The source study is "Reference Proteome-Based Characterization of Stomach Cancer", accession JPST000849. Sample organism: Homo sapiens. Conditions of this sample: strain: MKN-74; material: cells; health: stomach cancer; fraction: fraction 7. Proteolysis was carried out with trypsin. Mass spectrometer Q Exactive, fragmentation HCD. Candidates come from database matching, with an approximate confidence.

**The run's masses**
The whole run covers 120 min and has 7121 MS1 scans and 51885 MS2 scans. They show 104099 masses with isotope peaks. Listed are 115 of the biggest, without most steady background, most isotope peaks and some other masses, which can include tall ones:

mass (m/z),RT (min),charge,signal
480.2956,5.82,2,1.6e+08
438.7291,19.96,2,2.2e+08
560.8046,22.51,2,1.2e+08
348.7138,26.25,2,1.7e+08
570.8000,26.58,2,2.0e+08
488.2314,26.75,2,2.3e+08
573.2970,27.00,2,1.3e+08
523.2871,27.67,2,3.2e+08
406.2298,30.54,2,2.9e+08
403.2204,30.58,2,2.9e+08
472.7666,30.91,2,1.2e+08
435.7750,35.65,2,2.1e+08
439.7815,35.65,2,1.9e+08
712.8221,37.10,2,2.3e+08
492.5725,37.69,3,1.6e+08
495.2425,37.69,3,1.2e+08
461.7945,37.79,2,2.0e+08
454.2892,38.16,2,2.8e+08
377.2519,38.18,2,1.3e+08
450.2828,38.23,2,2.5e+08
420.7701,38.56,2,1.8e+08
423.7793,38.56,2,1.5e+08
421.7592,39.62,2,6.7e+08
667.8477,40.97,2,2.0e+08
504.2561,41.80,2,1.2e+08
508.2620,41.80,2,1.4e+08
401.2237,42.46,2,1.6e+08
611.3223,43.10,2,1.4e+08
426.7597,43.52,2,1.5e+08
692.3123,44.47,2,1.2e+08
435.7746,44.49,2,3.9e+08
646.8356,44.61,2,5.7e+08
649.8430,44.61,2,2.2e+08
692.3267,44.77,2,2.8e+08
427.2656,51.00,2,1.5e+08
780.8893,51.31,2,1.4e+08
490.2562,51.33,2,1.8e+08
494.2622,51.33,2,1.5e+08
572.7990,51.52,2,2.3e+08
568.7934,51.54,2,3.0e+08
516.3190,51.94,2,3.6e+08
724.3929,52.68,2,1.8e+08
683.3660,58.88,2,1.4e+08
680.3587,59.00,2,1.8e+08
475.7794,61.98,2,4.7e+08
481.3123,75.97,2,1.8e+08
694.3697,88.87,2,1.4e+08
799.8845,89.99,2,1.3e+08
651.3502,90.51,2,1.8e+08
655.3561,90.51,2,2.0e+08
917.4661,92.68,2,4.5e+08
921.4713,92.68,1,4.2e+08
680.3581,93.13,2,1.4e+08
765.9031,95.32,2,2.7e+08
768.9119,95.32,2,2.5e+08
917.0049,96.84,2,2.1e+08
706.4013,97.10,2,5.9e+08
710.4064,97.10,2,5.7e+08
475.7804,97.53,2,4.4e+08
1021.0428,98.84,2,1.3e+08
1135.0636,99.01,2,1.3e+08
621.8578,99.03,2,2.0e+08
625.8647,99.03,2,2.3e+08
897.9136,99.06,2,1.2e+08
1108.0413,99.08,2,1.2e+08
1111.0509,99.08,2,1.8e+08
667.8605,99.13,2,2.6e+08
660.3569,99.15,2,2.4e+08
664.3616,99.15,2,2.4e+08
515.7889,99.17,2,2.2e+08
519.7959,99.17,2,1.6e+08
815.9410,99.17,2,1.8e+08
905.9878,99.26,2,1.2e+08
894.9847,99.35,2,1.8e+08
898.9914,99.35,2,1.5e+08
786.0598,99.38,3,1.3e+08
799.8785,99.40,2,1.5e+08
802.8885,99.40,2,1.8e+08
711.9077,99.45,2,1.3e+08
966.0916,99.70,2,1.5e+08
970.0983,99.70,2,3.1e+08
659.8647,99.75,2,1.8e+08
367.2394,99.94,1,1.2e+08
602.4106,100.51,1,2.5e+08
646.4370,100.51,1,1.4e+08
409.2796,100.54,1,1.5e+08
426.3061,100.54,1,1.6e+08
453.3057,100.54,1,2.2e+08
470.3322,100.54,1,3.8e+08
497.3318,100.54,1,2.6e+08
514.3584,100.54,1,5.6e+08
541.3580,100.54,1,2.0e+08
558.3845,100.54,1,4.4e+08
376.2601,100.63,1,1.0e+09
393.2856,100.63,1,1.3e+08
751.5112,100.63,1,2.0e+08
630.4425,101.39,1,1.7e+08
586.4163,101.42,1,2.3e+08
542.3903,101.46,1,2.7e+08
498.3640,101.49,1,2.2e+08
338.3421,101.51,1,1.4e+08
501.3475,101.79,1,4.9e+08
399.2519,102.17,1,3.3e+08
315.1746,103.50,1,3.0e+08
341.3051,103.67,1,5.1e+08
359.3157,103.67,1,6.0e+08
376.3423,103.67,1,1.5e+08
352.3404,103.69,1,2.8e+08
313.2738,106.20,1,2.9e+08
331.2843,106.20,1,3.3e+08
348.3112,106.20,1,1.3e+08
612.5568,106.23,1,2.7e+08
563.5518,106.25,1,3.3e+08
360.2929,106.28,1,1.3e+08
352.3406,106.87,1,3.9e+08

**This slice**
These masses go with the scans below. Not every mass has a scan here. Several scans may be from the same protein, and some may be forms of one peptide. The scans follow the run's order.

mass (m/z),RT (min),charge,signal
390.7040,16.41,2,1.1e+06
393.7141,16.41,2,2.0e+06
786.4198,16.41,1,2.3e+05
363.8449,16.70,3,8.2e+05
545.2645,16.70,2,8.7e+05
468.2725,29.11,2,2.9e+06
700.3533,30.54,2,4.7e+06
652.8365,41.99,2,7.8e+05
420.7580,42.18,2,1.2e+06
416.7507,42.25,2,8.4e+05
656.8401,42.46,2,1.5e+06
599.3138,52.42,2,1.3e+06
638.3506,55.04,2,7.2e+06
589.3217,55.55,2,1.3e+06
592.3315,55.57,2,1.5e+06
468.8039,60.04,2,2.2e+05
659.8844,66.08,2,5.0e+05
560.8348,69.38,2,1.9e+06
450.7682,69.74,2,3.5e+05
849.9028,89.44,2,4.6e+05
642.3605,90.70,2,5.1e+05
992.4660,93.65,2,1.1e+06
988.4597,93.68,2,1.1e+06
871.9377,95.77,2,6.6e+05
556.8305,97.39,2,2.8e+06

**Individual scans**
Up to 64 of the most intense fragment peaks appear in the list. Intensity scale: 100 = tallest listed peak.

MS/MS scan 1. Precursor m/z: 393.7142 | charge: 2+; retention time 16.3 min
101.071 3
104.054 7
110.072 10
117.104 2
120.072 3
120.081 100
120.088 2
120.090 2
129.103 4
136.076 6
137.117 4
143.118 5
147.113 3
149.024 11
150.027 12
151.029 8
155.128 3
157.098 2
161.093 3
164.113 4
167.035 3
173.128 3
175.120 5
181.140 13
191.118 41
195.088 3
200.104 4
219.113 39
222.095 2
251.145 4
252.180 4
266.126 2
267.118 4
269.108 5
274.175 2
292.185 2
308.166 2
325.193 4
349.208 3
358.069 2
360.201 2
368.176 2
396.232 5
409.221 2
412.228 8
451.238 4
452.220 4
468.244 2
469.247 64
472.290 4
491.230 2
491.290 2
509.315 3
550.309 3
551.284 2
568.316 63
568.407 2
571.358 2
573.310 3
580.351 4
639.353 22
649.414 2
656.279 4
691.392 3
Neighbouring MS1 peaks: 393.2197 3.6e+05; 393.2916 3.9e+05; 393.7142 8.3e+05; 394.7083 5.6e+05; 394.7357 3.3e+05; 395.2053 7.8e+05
Peptide call: FAVGSGSR(+6.02)
Match confidence: 99%
Lower-ranked matches: none
Source protein: Actin-related protein 2/3 complex subunit 1B (ARPC1B, O15143)
Ions assigned:
- 120.081: imm. F
- 469.247: y5
- 568.316: y6
- 191.118: a2
- 219.113: b2
- 639.353: y7
- 181.140: y1
- 412.228: y4
- 164.113: y1-NH3
- 251.145: y2-NH3
- 129.103: internal VG-CO
- 452.220: y5-NH3
- 451.238: y5-H2O
- 325.193: y3
- 550.309: y6-H2O
- 551.284: y6-NH3
- 308.166: y3-NH3
- 157.098: internal VG

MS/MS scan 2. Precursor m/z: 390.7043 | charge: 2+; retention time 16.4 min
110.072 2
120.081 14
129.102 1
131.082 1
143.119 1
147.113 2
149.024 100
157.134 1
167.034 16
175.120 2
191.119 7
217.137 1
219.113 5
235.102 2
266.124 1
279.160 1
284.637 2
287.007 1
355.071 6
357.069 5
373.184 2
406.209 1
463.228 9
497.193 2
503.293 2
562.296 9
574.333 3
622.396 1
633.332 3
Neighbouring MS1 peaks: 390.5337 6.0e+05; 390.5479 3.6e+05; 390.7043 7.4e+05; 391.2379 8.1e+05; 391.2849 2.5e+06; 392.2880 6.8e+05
Against scan 1, the neutral mass is about 6.02 Da lighter. Shared peaks include that scan's b2. Moved by the same mass: scan 1's y1 to 175.120, y4 to 406.209, y5 to 463.228, y6 to 562.296, y7 to 633.332.
Peptide call: FAVGSGSR
Match confidence: 99%
Lower-ranked matches: none
Source protein: Actin-related protein 2/3 complex subunit 1B (ARPC1B, O15143)
Ions assigned:
- 120.081: imm. F
- 562.296: y6
- 463.228: y5
- 191.119: a2
- 219.113: b2
- 633.332: y7
- 175.120: y1
- 406.209: y4

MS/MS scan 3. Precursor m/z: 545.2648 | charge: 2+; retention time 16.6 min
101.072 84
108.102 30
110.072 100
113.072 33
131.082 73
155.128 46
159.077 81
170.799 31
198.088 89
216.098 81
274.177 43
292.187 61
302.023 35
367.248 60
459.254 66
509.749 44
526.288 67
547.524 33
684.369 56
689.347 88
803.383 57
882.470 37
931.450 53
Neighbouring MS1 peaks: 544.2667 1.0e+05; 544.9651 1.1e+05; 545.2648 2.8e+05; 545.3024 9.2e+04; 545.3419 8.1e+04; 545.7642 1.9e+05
Peptide call: ASGANYSFHK(+8.01)
Match confidence: 99%
Lower-ranked matches: none
Source protein: Drebrin-like protein (DBNL, Q9UJU6)
Ions assigned:
- 110.072: imm. H
- 198.088: b3-H2O
- 689.347: y5
- 159.077: b2
- 216.098: b3
- 131.082: a2
- 526.288: y4
- 292.187: y2
- 803.383: y6
- 931.450: y8
- 155.128: y1
- 509.749: y9(2+)
- 274.177: y2-H2O

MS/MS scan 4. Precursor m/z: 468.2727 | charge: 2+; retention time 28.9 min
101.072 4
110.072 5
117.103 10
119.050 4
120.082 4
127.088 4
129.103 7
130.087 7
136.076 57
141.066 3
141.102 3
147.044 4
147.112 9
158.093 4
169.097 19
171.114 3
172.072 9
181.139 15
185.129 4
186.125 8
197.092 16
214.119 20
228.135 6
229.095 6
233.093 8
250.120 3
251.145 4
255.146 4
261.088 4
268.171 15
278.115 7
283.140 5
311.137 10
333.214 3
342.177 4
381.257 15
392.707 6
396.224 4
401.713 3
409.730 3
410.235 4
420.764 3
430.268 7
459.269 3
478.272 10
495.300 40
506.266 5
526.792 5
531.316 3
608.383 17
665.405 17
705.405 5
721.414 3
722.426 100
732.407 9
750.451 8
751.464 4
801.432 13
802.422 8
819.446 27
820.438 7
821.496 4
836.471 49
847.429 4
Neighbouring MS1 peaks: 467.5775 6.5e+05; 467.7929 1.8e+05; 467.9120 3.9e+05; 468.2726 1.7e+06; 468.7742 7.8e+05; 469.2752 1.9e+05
Peptide call: VNGGLNLSR(+6.02)
Match confidence: 99%
Lower-ranked matches: none
Source protein: Protein phosphatase 1G (PPM1G, O15355)
Ions assigned:
- 722.426: y7
- 836.471: y8
- 495.300: y4
- 819.446: y8-NH3
- 214.119: b2
- 665.405: y6
- 608.383: y5
- 197.092: b2-NH3
- 381.257: y3
- 268.171: y2
- 181.139: y1
- 311.137: b4-NH3
- 478.272: y4-NH3
- 172.072: internal NG
- 186.125: a2
- 229.095: internal NGG
- 228.135: internal LN
- 705.405: y7-NH3
- 251.145: y2-NH3
- 342.177: internal NGGL
- 409.730: y8-H2O(2+)
- 459.269: prec-H2O(2+)
- 171.114: internal GL

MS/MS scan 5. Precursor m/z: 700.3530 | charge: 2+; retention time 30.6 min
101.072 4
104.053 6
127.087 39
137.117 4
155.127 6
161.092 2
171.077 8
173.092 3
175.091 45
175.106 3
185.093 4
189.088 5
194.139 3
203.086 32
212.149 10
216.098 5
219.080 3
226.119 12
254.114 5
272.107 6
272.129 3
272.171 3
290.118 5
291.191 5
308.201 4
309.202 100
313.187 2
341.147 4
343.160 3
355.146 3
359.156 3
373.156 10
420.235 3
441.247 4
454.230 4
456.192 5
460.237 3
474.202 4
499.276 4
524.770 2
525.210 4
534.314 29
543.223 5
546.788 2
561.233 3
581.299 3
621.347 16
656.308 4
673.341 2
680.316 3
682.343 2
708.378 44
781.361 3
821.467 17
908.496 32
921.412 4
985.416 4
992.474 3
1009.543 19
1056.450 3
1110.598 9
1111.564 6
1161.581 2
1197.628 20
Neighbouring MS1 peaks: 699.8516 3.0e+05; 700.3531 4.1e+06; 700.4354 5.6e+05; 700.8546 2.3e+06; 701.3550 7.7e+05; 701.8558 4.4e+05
Peptide call: AMSTTSISSPQPGK(+8.01)
Match confidence: 99%
Lower-ranked matches: none
Source protein: Drebrin-like protein (DBNL, Q9UJU6)
Ions assigned:
- 309.202: y3
- 175.091: a2
- 708.378: y7
- 908.496: y9
- 203.086: b2
- 534.314: y5
- 1197.628: y12
- 1009.543: y10
- 821.467: y8
- 621.347: y6
- 226.119: internal PQ
- 212.149: y2
- 373.156: b4-H2O
- 1110.598: y11
- 171.077: internal ST-H2O
- 272.107: b3-H2O
- 155.127: y1
- 104.053: imm. M
- 189.088: internal ST
- 290.118: b3
- 291.191: y3-H2O
- 474.202: b5-H2O
- 185.093: internal SP
- 137.117: y1-H2O
- 101.072: imm. Q
- 219.080: internal MS
- 420.235: y4-NH3
- 194.139: y2-H2O
- 561.233: b6-H2O
- 161.092: internal ST-CO

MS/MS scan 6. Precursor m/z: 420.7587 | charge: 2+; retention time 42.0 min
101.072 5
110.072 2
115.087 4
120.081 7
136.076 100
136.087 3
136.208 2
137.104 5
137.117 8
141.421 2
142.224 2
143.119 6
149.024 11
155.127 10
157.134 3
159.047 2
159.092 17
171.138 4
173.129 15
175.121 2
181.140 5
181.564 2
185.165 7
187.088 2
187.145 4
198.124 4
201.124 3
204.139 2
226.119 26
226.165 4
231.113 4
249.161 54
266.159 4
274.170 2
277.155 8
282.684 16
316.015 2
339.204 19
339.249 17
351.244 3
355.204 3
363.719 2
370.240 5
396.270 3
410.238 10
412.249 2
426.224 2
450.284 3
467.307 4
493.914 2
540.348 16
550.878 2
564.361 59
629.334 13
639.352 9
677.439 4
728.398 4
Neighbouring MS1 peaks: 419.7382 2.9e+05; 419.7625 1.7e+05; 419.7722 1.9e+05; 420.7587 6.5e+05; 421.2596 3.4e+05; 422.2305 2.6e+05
Peptide call: YIPQLAK(+8.01)
Match confidence: 70%
Lower-ranked matches: YLPQLAK(+8.01), probability 25%
The I/L forms fit the peaks equally well.
Source protein: Glutaryl-CoA dehydrogenase, mitochondrial (GCDH, Q92947) (or a close relative)
Ions assigned under the best match:
- 136.076: imm. Y
- 564.361: y5
- 249.161: a2
- 226.119: internal PQ
- 339.204: internal IPQ
- 339.249: y3
- 282.684: y5(2+)
- 155.127: y1
- 410.238: internal PQLA
- 277.155: b2
- 137.117: y1-H2O
- 101.072: imm. Q
- 467.307: y4
- 226.165: y2
- 198.124: internal PQ-CO
- 677.439: y6
- 450.284: y4-NH3
- 412.249: prec-NH3(2+)
- 274.170: y5-NH3(2+)

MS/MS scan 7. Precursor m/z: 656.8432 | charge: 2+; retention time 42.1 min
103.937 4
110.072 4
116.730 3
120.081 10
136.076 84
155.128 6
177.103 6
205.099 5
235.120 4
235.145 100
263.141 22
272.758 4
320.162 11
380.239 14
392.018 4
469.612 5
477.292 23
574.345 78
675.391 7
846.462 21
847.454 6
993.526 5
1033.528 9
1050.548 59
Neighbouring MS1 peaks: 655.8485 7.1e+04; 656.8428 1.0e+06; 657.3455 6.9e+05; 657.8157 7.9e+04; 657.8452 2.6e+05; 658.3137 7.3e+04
Peptide call: YVGFGNTPPPQK(+8.01)
Match confidence: 99%
Lower-ranked matches: none
Source protein: ADP-ribosylation factor GTPase-activating protein 1 (ARFGAP1, Q8N6T3)
Ions assigned:
- 235.145: a2
- 136.076: imm. Y
- 574.345: y5
- 1050.548: y10
- 477.292: y4
- 263.141: b2
- 846.462: y8
- 380.239: y3
- 320.162: b3
- 120.081: imm. F
- 1033.528: y10-NH3
- 675.391: y6
- 177.103: internal GF-CO
- 155.128: y1
- 205.099: internal GF
- 993.526: y9

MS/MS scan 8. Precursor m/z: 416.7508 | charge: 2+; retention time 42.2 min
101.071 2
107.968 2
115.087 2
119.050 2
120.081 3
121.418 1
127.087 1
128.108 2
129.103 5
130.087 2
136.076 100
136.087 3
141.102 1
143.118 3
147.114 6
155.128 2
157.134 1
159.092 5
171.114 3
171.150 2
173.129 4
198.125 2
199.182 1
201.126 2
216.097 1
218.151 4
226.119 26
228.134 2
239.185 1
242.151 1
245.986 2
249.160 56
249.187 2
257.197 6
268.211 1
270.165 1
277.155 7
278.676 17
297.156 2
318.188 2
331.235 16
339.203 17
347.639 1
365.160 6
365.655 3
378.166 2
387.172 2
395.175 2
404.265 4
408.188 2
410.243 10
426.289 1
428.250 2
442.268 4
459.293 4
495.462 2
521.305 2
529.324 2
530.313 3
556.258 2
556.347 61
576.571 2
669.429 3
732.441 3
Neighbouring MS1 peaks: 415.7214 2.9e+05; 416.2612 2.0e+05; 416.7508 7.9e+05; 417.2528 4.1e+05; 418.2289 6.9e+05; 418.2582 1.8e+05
Peptide call: YLPQLAK
Match confidence: 70%
Lower-ranked matches: YIPQLAK, probability 25%
The I/L forms fit the peaks equally well.
Source protein: Glutaryl-CoA dehydrogenase, mitochondrial (GCDH, Q92947) (or a close relative)
Ions assigned under the best match:
- 136.076: imm. Y
- 556.347: y5
- 249.160: a2
- 226.119: internal PQ
- 339.203: internal LPQ
- 278.676: y5(2+)
- 331.235: y3
- 410.243: internal PQLA
- 277.155: b2
- 147.114: y1
- 129.103: y1-H2O
- 218.151: y2
- 459.293: y4
- 442.268: y4-NH3
- 669.429: y6
- 198.125: internal PQ-CO
- 130.087: y1-NH3
- 101.071: imm. Q
- 201.126: y2-NH3
- 242.151: internal QL
- 270.165: y5-NH3(2+)

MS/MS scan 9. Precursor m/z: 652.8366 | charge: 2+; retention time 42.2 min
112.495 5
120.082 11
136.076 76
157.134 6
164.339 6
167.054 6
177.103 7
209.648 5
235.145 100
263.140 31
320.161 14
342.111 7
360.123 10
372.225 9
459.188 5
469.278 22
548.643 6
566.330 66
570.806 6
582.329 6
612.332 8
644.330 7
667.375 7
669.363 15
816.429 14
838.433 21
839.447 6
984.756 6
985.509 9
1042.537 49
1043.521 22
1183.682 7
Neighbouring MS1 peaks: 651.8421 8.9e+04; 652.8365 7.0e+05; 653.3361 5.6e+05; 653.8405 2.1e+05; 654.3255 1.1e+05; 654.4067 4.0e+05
Compared with scan 7, the neutral mass is about 8.01 Da lighter. Recurring here: scan 7's b2 and b3. Shifted by that mass: scan 7's y3 to 372.225, y4 to 469.278, y5 to 566.330, y6 to 667.375, y9 to 985.509.
Peptide call: YVGFGNTPPPQK
Match confidence: 99%
Lower-ranked matches: none
Source protein: ADP-ribosylation factor GTPase-activating protein 1 (ARFGAP1, Q8N6T3)
Ions assigned:
- 235.145: a2
- 136.076: imm. Y
- 566.330: y5
- 1042.537: y10
- 263.140: b2
- 469.278: y4
- 320.161: b3
- 120.082: imm. F
- 985.509: y9
- 372.225: y3
- 667.375: y6

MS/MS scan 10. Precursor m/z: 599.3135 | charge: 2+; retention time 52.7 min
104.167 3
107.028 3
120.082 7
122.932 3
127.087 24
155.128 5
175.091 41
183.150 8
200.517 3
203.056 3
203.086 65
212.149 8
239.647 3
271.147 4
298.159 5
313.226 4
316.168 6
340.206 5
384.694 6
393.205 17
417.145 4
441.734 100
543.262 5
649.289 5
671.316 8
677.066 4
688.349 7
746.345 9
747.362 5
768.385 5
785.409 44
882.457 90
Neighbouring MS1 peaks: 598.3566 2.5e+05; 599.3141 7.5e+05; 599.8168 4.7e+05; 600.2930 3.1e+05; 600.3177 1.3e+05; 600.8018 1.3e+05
Peptide call: AMLPPNSFQGK(+8.01)
Match confidence: 99%
Lower-ranked matches: none
Source protein: 2,4-dienoyl-CoA reductase [(3E)-enoyl-CoA-producing], mitochondrial (DECR1, Q16698)
Ions assigned:
- 441.734: y8(2+)
- 882.457: y8
- 203.086: b2
- 785.409: y7
- 175.091: a2
- 393.205: y7(2+)
- 212.149: y2
- 671.316: y6-NH3
- 120.082: imm. F
- 688.349: y6
- 384.694: y7-NH3(2+)
- 316.168: b3
- 155.128: y1
- 340.206: y3
- 298.159: b3-H2O
- 768.385: y7-NH3

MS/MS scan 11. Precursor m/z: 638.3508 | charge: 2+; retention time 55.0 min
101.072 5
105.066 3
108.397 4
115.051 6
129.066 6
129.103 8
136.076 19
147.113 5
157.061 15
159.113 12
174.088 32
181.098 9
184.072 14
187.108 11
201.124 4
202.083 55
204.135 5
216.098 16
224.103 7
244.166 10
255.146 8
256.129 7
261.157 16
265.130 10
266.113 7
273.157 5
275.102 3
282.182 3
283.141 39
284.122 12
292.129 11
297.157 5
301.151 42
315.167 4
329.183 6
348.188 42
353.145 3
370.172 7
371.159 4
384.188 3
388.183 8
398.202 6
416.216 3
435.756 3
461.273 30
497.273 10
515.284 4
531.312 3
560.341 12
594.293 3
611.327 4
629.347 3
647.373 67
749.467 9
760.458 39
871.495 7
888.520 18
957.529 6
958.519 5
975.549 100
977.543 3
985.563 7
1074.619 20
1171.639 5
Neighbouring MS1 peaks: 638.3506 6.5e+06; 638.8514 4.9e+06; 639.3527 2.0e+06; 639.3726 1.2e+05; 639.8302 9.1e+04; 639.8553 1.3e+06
Peptide call: NSVSQISVLSGGK
Match confidence: 99%
Lower-ranked matches: none
Source protein: Actin-related protein 2/3 complex subunit 1B (ARPC1B, O15143)
Ions assigned:
- 975.549: y10
- 647.373: y7
- 202.083: b2
- 301.151: b3
- 348.188: y4
- 283.141: b3-H2O
- 760.458: y8
- 174.088: a2
- 461.273: y5
- 1074.619: y11
- 888.520: y9
- 261.157: y3
- 216.098: internal SQ
- 184.072: b2-H2O
- 560.341: y6
- 284.122: b3-NH3
- 187.108: y2-NH3
- 388.183: b4
- 129.103: y1-H2O
- 871.495: y9-NH3
- 370.172: b4-H2O
- 115.051: internal GG
- 329.183: internal SQI
- 101.072: imm. Q
- 273.157: a3
- 204.135: y2
- 297.157: internal VSQ-H2O
- 958.519: y10-NH3
- 147.113: y1
- 371.159: b4-NH3
- 315.167: internal VSQ
- 201.124: internal IS
- 629.347: prec-H2O(2+)
- 435.756: y9-H2O(2+)
- 416.216: internal SQIS

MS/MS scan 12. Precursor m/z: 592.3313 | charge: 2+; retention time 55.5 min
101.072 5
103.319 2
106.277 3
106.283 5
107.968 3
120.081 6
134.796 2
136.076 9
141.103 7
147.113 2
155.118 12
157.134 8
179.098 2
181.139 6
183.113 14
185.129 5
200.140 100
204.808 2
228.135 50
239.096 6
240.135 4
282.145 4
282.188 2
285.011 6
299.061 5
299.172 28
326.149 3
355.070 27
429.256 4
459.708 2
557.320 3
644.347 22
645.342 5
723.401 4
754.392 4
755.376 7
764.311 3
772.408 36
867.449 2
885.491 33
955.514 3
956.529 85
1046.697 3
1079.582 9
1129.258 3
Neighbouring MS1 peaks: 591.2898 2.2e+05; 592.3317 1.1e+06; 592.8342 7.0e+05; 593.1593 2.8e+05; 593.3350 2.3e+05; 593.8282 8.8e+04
Peptide call: NIAIQSQFTR(+6.02)
Match confidence: 99%
Lower-ranked matches: none
Source protein: Nucleoprotein TPR (TPR, P12270)
Ions assigned:
- 200.140: a2
- 956.529: y8
- 228.135: b2
- 772.408: y6
- 885.491: y7
- 299.172: b3
- 644.347: y5
- 157.134: internal IA-CO
- 755.376: y6-NH3
- 181.139: y1
- 120.081: imm. F
- 185.129: internal IA
- 101.072: imm. Q
- 282.145: b3-NH3
- 429.256: y3
- 754.392: y6-H2O
- 557.320: y4
- 282.188: y2

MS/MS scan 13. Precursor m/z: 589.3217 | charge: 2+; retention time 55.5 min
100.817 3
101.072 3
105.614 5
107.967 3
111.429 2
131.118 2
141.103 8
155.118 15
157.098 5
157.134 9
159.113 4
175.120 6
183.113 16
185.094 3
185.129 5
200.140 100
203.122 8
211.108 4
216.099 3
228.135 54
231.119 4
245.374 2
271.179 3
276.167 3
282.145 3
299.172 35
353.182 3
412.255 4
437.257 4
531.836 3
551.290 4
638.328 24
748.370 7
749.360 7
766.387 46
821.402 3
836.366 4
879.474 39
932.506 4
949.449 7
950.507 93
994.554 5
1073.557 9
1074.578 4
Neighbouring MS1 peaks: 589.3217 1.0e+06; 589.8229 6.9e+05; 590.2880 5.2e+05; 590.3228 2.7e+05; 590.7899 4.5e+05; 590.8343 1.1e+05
Against scan 12, this peptide measures about 6.02 Da lighter. Shared peaks include that scan's b2 and b3. Moved by the same mass: that scan's y1 to 175.120, y2 to 276.167, y4 to 551.290, y5 to 638.328, y6 to 766.387.
Peptide call: NIAIQSQFTR
Match confidence: 99%
Lower-ranked matches: none
Source protein: Nucleoprotein TPR (TPR, P12270)
Ions assigned:
- 200.140: a2
- 950.507: y8
- 228.135: b2
- 766.387: y6
- 879.474: y7
- 299.172: b3
- 638.328: y5
- 157.134: internal IA-CO
- 748.370: y6-H2O
- 749.360: y6-NH3
- 175.120: y1
- 185.129: internal IA
- 412.255: b4
- 211.108: b2-NH3
- 551.290: y4
- 101.072: imm. Q
- 282.145: b3-NH3
- 271.179: a3
- 216.099: internal QS
- 276.167: y2

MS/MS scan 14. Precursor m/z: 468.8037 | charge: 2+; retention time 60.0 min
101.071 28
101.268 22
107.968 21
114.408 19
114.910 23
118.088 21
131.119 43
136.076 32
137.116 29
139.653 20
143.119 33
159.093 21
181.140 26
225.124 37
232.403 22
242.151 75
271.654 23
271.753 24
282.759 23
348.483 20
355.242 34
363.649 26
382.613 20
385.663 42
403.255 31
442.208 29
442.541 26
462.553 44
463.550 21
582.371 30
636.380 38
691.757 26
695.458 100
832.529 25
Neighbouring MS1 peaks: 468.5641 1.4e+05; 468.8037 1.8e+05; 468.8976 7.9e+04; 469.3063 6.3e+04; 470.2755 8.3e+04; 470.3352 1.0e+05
Peptide call: LQLVQLSK(+8.01)
Match confidence: 45%
Lower-ranked matches: none
Source protein: Protein O-glucosyltransferase 3 (POGLUT3, Q7Z4H8), if the peptide is right
Ions assigned:
- 695.458: b6
- 242.151: b2
- 225.124: b2-NH3
- 355.242: y3
- 403.255: y7-H2O(2+)
- 582.371: b5
- 137.116: y1-H2O
- 101.071: imm. Q

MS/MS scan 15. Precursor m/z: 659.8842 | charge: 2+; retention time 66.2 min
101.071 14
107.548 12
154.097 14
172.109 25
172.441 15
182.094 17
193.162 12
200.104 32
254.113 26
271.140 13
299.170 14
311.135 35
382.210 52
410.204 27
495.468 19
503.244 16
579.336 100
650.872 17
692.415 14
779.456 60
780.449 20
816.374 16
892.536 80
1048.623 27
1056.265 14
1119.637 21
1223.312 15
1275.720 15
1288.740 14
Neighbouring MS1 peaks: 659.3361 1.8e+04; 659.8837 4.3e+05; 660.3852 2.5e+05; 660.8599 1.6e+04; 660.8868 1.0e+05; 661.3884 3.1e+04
Peptide call: QAAGVISLPVGGNK(+8.01)
Match confidence: 90%
Lower-ranked matches: none
Source protein: RNA-binding protein 15 (RBM15, Q96T37)
Ions assigned:
- 579.336: y6
- 892.536: y9
- 779.456: y8
- 311.135: b4-NH3
- 200.104: b2
- 410.204: b5-NH3
- 1048.623: y11
- 254.113: b3-NH3
- 172.109: a2
- 650.872: prec-H2O(2+)
- 182.094: b2-H2O
- 692.415: y7
- 101.071: a1
- 299.170: internal AAGV
- 271.140: b3

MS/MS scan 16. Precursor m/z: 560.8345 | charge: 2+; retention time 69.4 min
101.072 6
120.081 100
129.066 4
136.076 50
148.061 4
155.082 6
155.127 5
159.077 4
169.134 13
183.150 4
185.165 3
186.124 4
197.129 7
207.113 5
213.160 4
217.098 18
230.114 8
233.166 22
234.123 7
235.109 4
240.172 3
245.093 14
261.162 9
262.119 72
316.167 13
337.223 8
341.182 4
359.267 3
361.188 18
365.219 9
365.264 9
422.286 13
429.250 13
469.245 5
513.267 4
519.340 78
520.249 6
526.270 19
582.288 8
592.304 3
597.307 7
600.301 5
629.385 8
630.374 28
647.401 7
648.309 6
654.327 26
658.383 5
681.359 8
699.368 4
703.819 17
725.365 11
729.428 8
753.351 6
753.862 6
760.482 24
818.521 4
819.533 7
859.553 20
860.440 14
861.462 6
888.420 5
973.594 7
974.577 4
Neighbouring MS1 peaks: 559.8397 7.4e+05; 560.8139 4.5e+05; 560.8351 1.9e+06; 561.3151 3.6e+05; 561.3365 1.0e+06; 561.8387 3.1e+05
Peptide call: FNVIQPGPIK(+8.01)
Match confidence: 99%
Lower-ranked matches: none
Source protein: 2,4-dienoyl-CoA reductase [(3E)-enoyl-CoA-producing], mitochondrial (DECR1, Q16698)
Ions assigned:
- 120.081: imm. F
- 519.340: y5
- 262.119: b2
- 630.374: y6-NH3
- 760.482: y7
- 859.553: y8
- 361.188: b3
- 245.093: b2-NH3
- 422.286: y4
- 365.219: internal PGPI
- 365.264: y3
- 234.123: a2
- 647.401: y6
- 973.594: y9
- 101.072: imm. Q
- 155.082: internal PG
- 155.127: y1
- 213.160: internal VI
- 185.165: internal VI-CO

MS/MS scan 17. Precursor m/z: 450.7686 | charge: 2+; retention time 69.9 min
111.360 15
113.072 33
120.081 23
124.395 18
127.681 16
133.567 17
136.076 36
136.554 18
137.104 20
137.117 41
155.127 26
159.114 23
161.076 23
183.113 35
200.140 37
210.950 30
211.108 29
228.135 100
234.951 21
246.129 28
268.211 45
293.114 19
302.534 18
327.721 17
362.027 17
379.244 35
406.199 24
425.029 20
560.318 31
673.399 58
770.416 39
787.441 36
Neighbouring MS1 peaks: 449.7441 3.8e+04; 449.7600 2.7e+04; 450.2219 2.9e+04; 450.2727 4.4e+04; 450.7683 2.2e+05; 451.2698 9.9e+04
Peptide call: LNLYELK(+8.01)
Match confidence: 99%
Lower-ranked matches: none
Source protein: Proteasome subunit beta type-3 (PSMB3, P49720)
Ions assigned:
- 228.135: b2
- 673.399: y5
- 268.211: y2
- 137.117: y1-H2O
- 770.416: y6-NH3
- 200.140: a2
- 787.441: y6
- 136.076: imm. Y
- 379.244: y3-H2O
- 560.318: y4
- 211.108: b2-NH3
- 155.127: y1
- 406.199: internal LYE
- 293.114: internal YE

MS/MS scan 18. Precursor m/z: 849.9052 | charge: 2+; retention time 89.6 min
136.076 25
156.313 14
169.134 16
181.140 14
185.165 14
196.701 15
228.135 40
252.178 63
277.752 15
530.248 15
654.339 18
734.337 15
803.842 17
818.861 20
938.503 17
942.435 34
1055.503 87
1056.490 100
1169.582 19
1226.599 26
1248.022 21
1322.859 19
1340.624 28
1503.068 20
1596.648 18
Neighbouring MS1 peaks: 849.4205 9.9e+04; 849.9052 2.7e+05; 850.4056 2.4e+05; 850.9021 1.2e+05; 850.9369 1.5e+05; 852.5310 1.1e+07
Peptide call: INMNGINNSSGMVDAR(+6.02)
Match confidence: 99%
Lower-ranked matches: none
Source protein: Ubiquitin-conjugating enzyme E2 variant 2 (UBE2V2, Q15819)
Ions assigned:
- 1056.490: y10
- 252.178: y2
- 228.135: b2
- 942.435: y9
- 1340.624: y13
- 1226.599: y12
- 1169.582: y11
- 654.339: y6
- 530.248: b5
- 181.140: y1

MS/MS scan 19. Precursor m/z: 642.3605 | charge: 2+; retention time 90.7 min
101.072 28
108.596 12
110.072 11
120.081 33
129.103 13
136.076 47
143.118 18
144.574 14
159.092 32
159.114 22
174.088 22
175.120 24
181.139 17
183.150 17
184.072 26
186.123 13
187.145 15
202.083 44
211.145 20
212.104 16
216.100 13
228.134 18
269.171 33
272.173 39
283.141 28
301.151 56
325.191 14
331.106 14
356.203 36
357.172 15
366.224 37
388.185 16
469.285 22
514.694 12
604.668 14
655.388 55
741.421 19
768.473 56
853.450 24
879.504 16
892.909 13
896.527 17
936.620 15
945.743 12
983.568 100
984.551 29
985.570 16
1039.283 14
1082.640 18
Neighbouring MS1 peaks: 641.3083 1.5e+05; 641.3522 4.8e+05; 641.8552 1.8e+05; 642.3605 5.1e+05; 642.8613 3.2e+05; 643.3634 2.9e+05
Compared with scan 11, the neutral mass is about 8.02 Da heavier. Recurring here: scan 11's b2, b3 and b4. Shifted by that mass: scan 11's y3 to 269.171, y4 to 356.203, y5 to 469.285, y7 to 655.388, y8 to 768.473.
Peptide call: NSVSQISVLSGGK(+8.01)
Match confidence: 90%
Lower-ranked matches: none
Source protein: Actin-related protein 2/3 complex subunit 1B (ARPC1B, O15143)
Ions assigned:
- 983.568: y10
- 768.473: y8
- 301.151: b3
- 655.388: y7
- 202.083: b2
- 356.203: y4
- 269.171: y3
- 283.141: b3-H2O
- 101.072: imm. Q
- 184.072: b2-H2O
- 469.285: y5
- 174.088: a2
- 1082.640: y11
- 896.527: y9
- 879.504: y9-NH3
- 388.185: b4
- 216.100: internal SQ

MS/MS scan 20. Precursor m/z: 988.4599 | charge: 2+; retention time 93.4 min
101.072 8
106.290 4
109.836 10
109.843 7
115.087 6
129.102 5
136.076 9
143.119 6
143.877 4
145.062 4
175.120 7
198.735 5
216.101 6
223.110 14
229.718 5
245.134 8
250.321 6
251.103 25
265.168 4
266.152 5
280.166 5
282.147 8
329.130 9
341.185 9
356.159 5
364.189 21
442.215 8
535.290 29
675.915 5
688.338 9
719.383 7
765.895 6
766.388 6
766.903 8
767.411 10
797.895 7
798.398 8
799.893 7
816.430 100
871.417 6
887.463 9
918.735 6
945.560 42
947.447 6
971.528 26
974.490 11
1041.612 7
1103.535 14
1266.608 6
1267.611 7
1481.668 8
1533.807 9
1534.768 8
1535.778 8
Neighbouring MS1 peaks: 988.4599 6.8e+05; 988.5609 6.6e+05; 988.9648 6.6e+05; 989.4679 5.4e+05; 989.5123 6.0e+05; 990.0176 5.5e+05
Peptide call: SYLMTNYESAPPSPQYK
Match confidence: 99%
Lower-ranked matches: none
Source protein: Gamma-glutamylcyclotransferase (GGCT, O75223)
Ions assigned:
- 816.430: y7
- 535.290: y4
- 251.103: b2
- 364.189: b3
- 223.110: a2
- 1103.535: y10
- 974.490: y9
- 136.076: imm. Y
- 887.463: y8
- 1481.668: y13
- 101.072: imm. Q
- 282.147: internal PPS
- 245.134: internal LM
- 1267.611: y11 iso1
- 719.383: y6
- 216.101: internal TN
- 1266.608: y11
- 266.152: internal APP
- 129.102: y1-H2O

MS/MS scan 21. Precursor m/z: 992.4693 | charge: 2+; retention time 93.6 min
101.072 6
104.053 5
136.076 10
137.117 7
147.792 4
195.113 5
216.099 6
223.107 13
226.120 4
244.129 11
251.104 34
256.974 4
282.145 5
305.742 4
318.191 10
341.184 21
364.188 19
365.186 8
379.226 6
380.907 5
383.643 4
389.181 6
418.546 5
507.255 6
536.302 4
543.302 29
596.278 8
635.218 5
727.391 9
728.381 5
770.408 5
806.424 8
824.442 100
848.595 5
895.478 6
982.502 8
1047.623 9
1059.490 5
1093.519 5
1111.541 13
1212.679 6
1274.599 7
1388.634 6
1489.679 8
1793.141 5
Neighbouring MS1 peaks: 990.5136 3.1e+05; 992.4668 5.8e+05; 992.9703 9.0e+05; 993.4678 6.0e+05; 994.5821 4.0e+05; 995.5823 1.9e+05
Compared with scan 20, this peptide measures about 8.02 Da heavier. Recurring here: scan 20's b2 and b3. Shifted by that mass: that scan's y4 to 543.302, y6 to 727.391, y7 to 824.442, y8 to 895.478, y9 to 982.502.
Peptide call: SYLMTNYESAPPSPQYK(+8.01)
Match confidence: 99%
Lower-ranked matches: none
Source protein: Gamma-glutamylcyclotransferase (GGCT, O75223)
Ions assigned:
- 824.442: y7
- 251.104: b2
- 543.302: y4
- 364.188: b3
- 1111.541: y10
- 223.107: a2
- 136.076: imm. Y
- 318.191: y2
- 727.391: y6
- 806.424: y7-H2O
- 1489.679: y13
- 596.278: b5
- 982.502: y9
- 1274.599: y11
- 137.117: y1-H2O
- 507.255: internal PPSPQ
- 101.072: imm. Q
- 389.181: internal PQY
- 895.478: y8
- 216.099: internal TN
- 1388.634: y12
- 104.053: imm. M
- 282.145: internal PPS
- 1093.519: y10-H2O
- 195.113: internal PP
- 226.120: internal PQ

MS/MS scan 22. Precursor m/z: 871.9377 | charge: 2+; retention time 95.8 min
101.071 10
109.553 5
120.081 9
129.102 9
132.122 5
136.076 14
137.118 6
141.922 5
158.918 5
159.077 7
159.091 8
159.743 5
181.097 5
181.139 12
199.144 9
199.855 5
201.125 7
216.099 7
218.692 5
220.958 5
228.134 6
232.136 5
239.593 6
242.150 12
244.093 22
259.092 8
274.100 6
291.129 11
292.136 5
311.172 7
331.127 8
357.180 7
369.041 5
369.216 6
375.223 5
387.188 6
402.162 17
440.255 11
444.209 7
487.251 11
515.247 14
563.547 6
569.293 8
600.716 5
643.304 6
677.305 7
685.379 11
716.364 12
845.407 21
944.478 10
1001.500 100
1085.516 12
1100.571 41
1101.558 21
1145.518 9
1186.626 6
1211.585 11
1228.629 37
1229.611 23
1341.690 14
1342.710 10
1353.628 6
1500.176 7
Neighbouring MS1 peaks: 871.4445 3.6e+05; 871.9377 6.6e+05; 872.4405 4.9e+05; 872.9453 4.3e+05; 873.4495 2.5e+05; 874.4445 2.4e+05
Peptide call: ASDQLQVGVEFEASTR(+6.02)
Match confidence: 99%
Lower-ranked matches: none
Source protein: Mitochondrial import receptor subunit TOM40 homolog (TOMM40, O96008)
Ions assigned:
- 1001.500: y9
- 1100.571: y10
- 1228.629: y11
- 244.093: internal DQ
- 845.407: y7
- 402.162: b4
- 515.247: b5
- 1341.690: y12
- 716.364: y6
- 242.150: internal QL
- 181.139: y1
- 1211.585: y11-NH3
- 440.255: y4
- 487.251: a5
- 944.478: y8
- 101.071: imm. Q
- 120.081: imm. F
- 569.293: y5
- 331.127: internal SDQ
- 444.209: internal SDQL
- 159.077: b2
- 216.099: internal DQ-CO
- 643.304: b6
- 274.100: b3
- 369.216: y3
- 228.134: internal QV

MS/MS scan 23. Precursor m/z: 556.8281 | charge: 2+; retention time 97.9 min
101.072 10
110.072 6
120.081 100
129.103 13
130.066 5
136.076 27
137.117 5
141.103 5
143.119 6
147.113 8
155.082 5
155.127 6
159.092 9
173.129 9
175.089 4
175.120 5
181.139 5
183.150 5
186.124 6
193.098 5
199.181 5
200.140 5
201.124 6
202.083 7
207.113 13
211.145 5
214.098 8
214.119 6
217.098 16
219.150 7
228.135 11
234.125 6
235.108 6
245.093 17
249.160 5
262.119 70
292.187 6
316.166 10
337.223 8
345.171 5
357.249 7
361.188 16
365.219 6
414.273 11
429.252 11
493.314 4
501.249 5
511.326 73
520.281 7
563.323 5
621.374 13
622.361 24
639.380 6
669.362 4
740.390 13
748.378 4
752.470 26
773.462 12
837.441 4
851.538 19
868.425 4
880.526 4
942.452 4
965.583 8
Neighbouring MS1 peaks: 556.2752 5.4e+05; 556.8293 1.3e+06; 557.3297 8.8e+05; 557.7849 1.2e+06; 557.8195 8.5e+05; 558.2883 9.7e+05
Compared with scan 16, the neutral mass is about 8.01 Da lighter. Recurring here: scan 16's b2 and b3. Moved by the same mass: scan 16's y1 to 147.113, y3 to 357.249, y4 to 414.273, y5 to 511.326, y6 to 639.380.
Peptide call: FNVIQPGPIK
Match confidence: 99%
Lower-ranked matches: none
Source protein: 2,4-dienoyl-CoA reductase [(3E)-enoyl-CoA-producing], mitochondrial (DECR1, Q16698)
Ions assigned:
- 120.081: imm. F
- 511.326: y5
- 262.119: b2
- 752.470: y7
- 622.361: y6-NH3
- 851.538: y8
- 245.093: b2-NH3
- 361.188: b3
- 129.103: y1-H2O
- 414.273: y4
- 101.072: imm. Q
- 147.113: y1
- 965.583: y9
- 357.249: y3
- 186.124: internal NV-CO
- 365.219: internal PGPI
- 234.125: a2
- 639.380: y6
- 214.119: internal NV
- 155.082: internal PG
- 183.150: internal PI-CO
- 211.145: internal PI

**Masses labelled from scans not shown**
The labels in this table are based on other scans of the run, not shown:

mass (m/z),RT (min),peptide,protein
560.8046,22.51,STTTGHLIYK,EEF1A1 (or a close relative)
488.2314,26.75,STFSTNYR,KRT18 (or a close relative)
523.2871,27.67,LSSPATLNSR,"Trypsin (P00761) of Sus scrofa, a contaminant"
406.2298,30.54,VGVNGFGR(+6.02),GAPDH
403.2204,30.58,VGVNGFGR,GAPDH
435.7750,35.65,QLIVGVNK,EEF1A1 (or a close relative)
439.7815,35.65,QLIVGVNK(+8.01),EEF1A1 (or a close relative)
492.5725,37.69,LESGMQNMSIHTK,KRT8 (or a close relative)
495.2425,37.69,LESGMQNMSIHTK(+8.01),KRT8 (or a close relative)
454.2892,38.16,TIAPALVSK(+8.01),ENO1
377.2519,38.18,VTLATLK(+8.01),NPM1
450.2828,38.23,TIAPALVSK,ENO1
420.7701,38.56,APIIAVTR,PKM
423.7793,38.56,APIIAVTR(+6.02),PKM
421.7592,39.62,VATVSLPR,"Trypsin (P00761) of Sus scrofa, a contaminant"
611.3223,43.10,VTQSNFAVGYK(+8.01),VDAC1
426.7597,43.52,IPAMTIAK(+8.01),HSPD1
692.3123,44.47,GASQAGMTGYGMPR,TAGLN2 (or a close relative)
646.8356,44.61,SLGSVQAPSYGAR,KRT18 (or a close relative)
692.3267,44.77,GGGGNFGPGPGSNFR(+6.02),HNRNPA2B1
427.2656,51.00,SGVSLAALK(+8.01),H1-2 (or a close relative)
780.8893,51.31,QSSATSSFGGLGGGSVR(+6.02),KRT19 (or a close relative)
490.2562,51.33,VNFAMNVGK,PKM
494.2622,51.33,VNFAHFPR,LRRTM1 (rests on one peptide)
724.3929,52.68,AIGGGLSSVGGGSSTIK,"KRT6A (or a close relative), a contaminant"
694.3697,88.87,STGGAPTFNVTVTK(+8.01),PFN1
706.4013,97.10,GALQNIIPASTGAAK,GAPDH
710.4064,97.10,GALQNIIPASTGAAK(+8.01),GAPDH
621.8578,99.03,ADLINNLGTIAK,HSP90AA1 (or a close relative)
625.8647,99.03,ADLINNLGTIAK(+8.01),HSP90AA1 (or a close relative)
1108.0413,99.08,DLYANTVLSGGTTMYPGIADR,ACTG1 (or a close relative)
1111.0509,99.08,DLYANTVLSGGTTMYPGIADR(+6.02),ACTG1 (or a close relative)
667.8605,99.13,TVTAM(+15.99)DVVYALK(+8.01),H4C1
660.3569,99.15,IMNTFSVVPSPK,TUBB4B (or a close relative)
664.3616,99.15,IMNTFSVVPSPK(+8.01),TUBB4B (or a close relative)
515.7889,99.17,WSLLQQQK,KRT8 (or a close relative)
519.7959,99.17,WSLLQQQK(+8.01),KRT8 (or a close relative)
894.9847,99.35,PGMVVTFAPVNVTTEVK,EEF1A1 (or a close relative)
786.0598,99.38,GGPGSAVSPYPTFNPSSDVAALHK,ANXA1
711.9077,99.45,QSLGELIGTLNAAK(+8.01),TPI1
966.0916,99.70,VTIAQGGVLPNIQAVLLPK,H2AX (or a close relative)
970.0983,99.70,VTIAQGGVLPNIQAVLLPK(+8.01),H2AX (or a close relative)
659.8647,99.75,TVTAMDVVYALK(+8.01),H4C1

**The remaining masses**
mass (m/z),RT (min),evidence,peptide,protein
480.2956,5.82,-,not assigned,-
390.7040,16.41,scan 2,FAVGSGSR,ARPC1B
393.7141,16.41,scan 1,FAVGSGSR(+6.02),ARPC1B
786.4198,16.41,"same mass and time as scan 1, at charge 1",FAVGSGSR(+6.02),ARPC1B
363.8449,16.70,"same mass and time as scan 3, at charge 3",ASGANYSFHK(+8.01),DBNL
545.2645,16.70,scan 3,ASGANYSFHK(+8.01),DBNL
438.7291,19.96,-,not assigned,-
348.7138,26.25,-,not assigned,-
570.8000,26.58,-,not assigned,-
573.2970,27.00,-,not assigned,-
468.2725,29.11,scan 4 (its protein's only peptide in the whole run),VNGGLNLSR(+6.02),PPM1G (rests on one peptide)
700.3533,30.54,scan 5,AMSTTSISSPQPGK(+8.01),DBNL
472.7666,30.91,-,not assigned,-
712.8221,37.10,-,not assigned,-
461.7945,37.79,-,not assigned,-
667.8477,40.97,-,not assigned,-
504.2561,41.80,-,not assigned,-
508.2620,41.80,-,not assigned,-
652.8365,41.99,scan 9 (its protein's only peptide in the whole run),YVGFGNTPPPQK,ARFGAP1 (rests on one peptide)
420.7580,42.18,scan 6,YIPQLAK(+8.01) (I or L uncertain),GCDH (or a close relative)
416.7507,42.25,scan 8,YLPQLAK (I or L uncertain),GCDH (or a close relative)
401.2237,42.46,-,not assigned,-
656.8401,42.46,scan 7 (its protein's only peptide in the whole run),YVGFGNTPPPQK(+8.01),ARFGAP1 (rests on one peptide)
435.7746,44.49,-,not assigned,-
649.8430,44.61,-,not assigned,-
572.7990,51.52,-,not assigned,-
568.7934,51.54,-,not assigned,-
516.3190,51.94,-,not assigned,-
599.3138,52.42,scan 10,AMLPPNSFQGK(+8.01),DECR1
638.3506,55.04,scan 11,NSVSQISVLSGGK,ARPC1B
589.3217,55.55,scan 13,NIAIQSQFTR,TPR
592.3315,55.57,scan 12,NIAIQSQFTR(+6.02),TPR
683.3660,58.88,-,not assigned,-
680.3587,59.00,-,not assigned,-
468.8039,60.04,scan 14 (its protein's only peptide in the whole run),LQLVQLSK(+8.01) (only a guess),"POGLUT3, if the peptide is right (rests on one peptide)"
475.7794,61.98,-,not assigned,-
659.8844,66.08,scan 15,QAAGVISLPVGGNK(+8.01),RBM15
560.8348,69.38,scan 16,FNVIQPGPIK(+8.01),DECR1
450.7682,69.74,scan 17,LNLYELK(+8.01),PSMB3
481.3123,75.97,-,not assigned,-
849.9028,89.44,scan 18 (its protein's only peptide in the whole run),INMNGINNSSGMVDAR(+6.02),UBE2V2 (rests on one peptide)
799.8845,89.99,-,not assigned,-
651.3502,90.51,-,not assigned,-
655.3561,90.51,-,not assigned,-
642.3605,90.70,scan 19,NSVSQISVLSGGK(+8.01),ARPC1B
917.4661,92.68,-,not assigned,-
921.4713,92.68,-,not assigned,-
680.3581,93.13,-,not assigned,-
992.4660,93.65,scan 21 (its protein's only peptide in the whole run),SYLMTNYESAPPSPQYK(+8.01),GGCT (rests on one peptide)
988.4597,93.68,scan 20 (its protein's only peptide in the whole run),SYLMTNYESAPPSPQYK,GGCT (rests on one peptide)
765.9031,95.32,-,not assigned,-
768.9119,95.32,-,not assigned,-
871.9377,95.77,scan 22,ASDQLQVGVEFEASTR(+6.02),TOMM40
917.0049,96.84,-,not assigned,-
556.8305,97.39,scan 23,FNVIQPGPIK,DECR1
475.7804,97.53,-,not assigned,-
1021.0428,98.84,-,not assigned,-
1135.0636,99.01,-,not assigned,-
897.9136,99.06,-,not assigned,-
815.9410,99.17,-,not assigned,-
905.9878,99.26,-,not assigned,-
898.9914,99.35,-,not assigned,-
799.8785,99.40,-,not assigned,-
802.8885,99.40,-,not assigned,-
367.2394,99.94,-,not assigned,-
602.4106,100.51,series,"probably an ethoxylated polymer, one of a series with steps of C2H4O",-
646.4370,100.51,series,"probably an ethoxylated polymer, one of a series with steps of C2H4O",-
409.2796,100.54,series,"probably an ethoxylated polymer, one of a series with steps of C2H4O",-
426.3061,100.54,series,"probably an ethoxylated polymer, one of a series with steps of C2H4O",-
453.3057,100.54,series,"probably an ethoxylated polymer, one of a series with steps of C2H4O",-
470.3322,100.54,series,"probably an ethoxylated polymer, one of a series with steps of C2H4O",-
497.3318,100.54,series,"probably an ethoxylated polymer, one of a series with steps of C2H4O",-
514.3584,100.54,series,"probably an ethoxylated polymer, one of a series with steps of C2H4O",-
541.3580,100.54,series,"probably an ethoxylated polymer, one of a series with steps of C2H4O",-
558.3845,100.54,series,"probably an ethoxylated polymer, one of a series with steps of C2H4O",-
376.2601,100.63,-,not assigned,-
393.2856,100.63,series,"probably an ethoxylated polymer, one of a series with steps of C2H4O",-
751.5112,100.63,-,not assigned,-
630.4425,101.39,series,"probably an ethoxylated polymer, one of a series with steps of C2H4O",-
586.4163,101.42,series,"probably an ethoxylated polymer, one of a series with steps of C2H4O",-
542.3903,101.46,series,"probably an ethoxylated polymer, one of a series with steps of C2H4O",-
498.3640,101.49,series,"probably an ethoxylated polymer, one of a series with steps of C2H4O",-
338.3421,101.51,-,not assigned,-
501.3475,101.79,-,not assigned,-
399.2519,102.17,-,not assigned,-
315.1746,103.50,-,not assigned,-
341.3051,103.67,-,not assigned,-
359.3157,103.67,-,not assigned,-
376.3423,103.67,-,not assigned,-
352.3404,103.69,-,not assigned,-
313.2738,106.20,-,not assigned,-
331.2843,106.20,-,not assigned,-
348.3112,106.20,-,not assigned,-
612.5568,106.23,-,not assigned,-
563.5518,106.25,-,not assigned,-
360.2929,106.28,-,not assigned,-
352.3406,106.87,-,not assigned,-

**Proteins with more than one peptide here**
- Scans 1, 2, 11 and 19: 2 peptides of Actin-related protein 2/3 complex subunit 1B (ARPC1B, O15143). These scans cover residues 111-118 and 327-339 of its 372 residues.
- Scans 3 and 5: 2 peptides of Drebrin-like protein (DBNL, Q9UJU6). These scans cover residues 135-144 and 267-280 of its 430 residues.
- Scans 6 and 8: 2 peptides of Glutaryl-CoA dehydrogenase, mitochondrial (GCDH, Q92947). These scans cover residues 164-170 of its 438 residues. Each could also come from a close relative.
- Scans 10, 16 and 23: 2 peptides of 2,4-dienoyl-CoA reductase [(3E)-enoyl-CoA-producing], mitochondrial (DECR1, Q16698). These scans cover residues 50-60 and 235-244 of its 335 residues.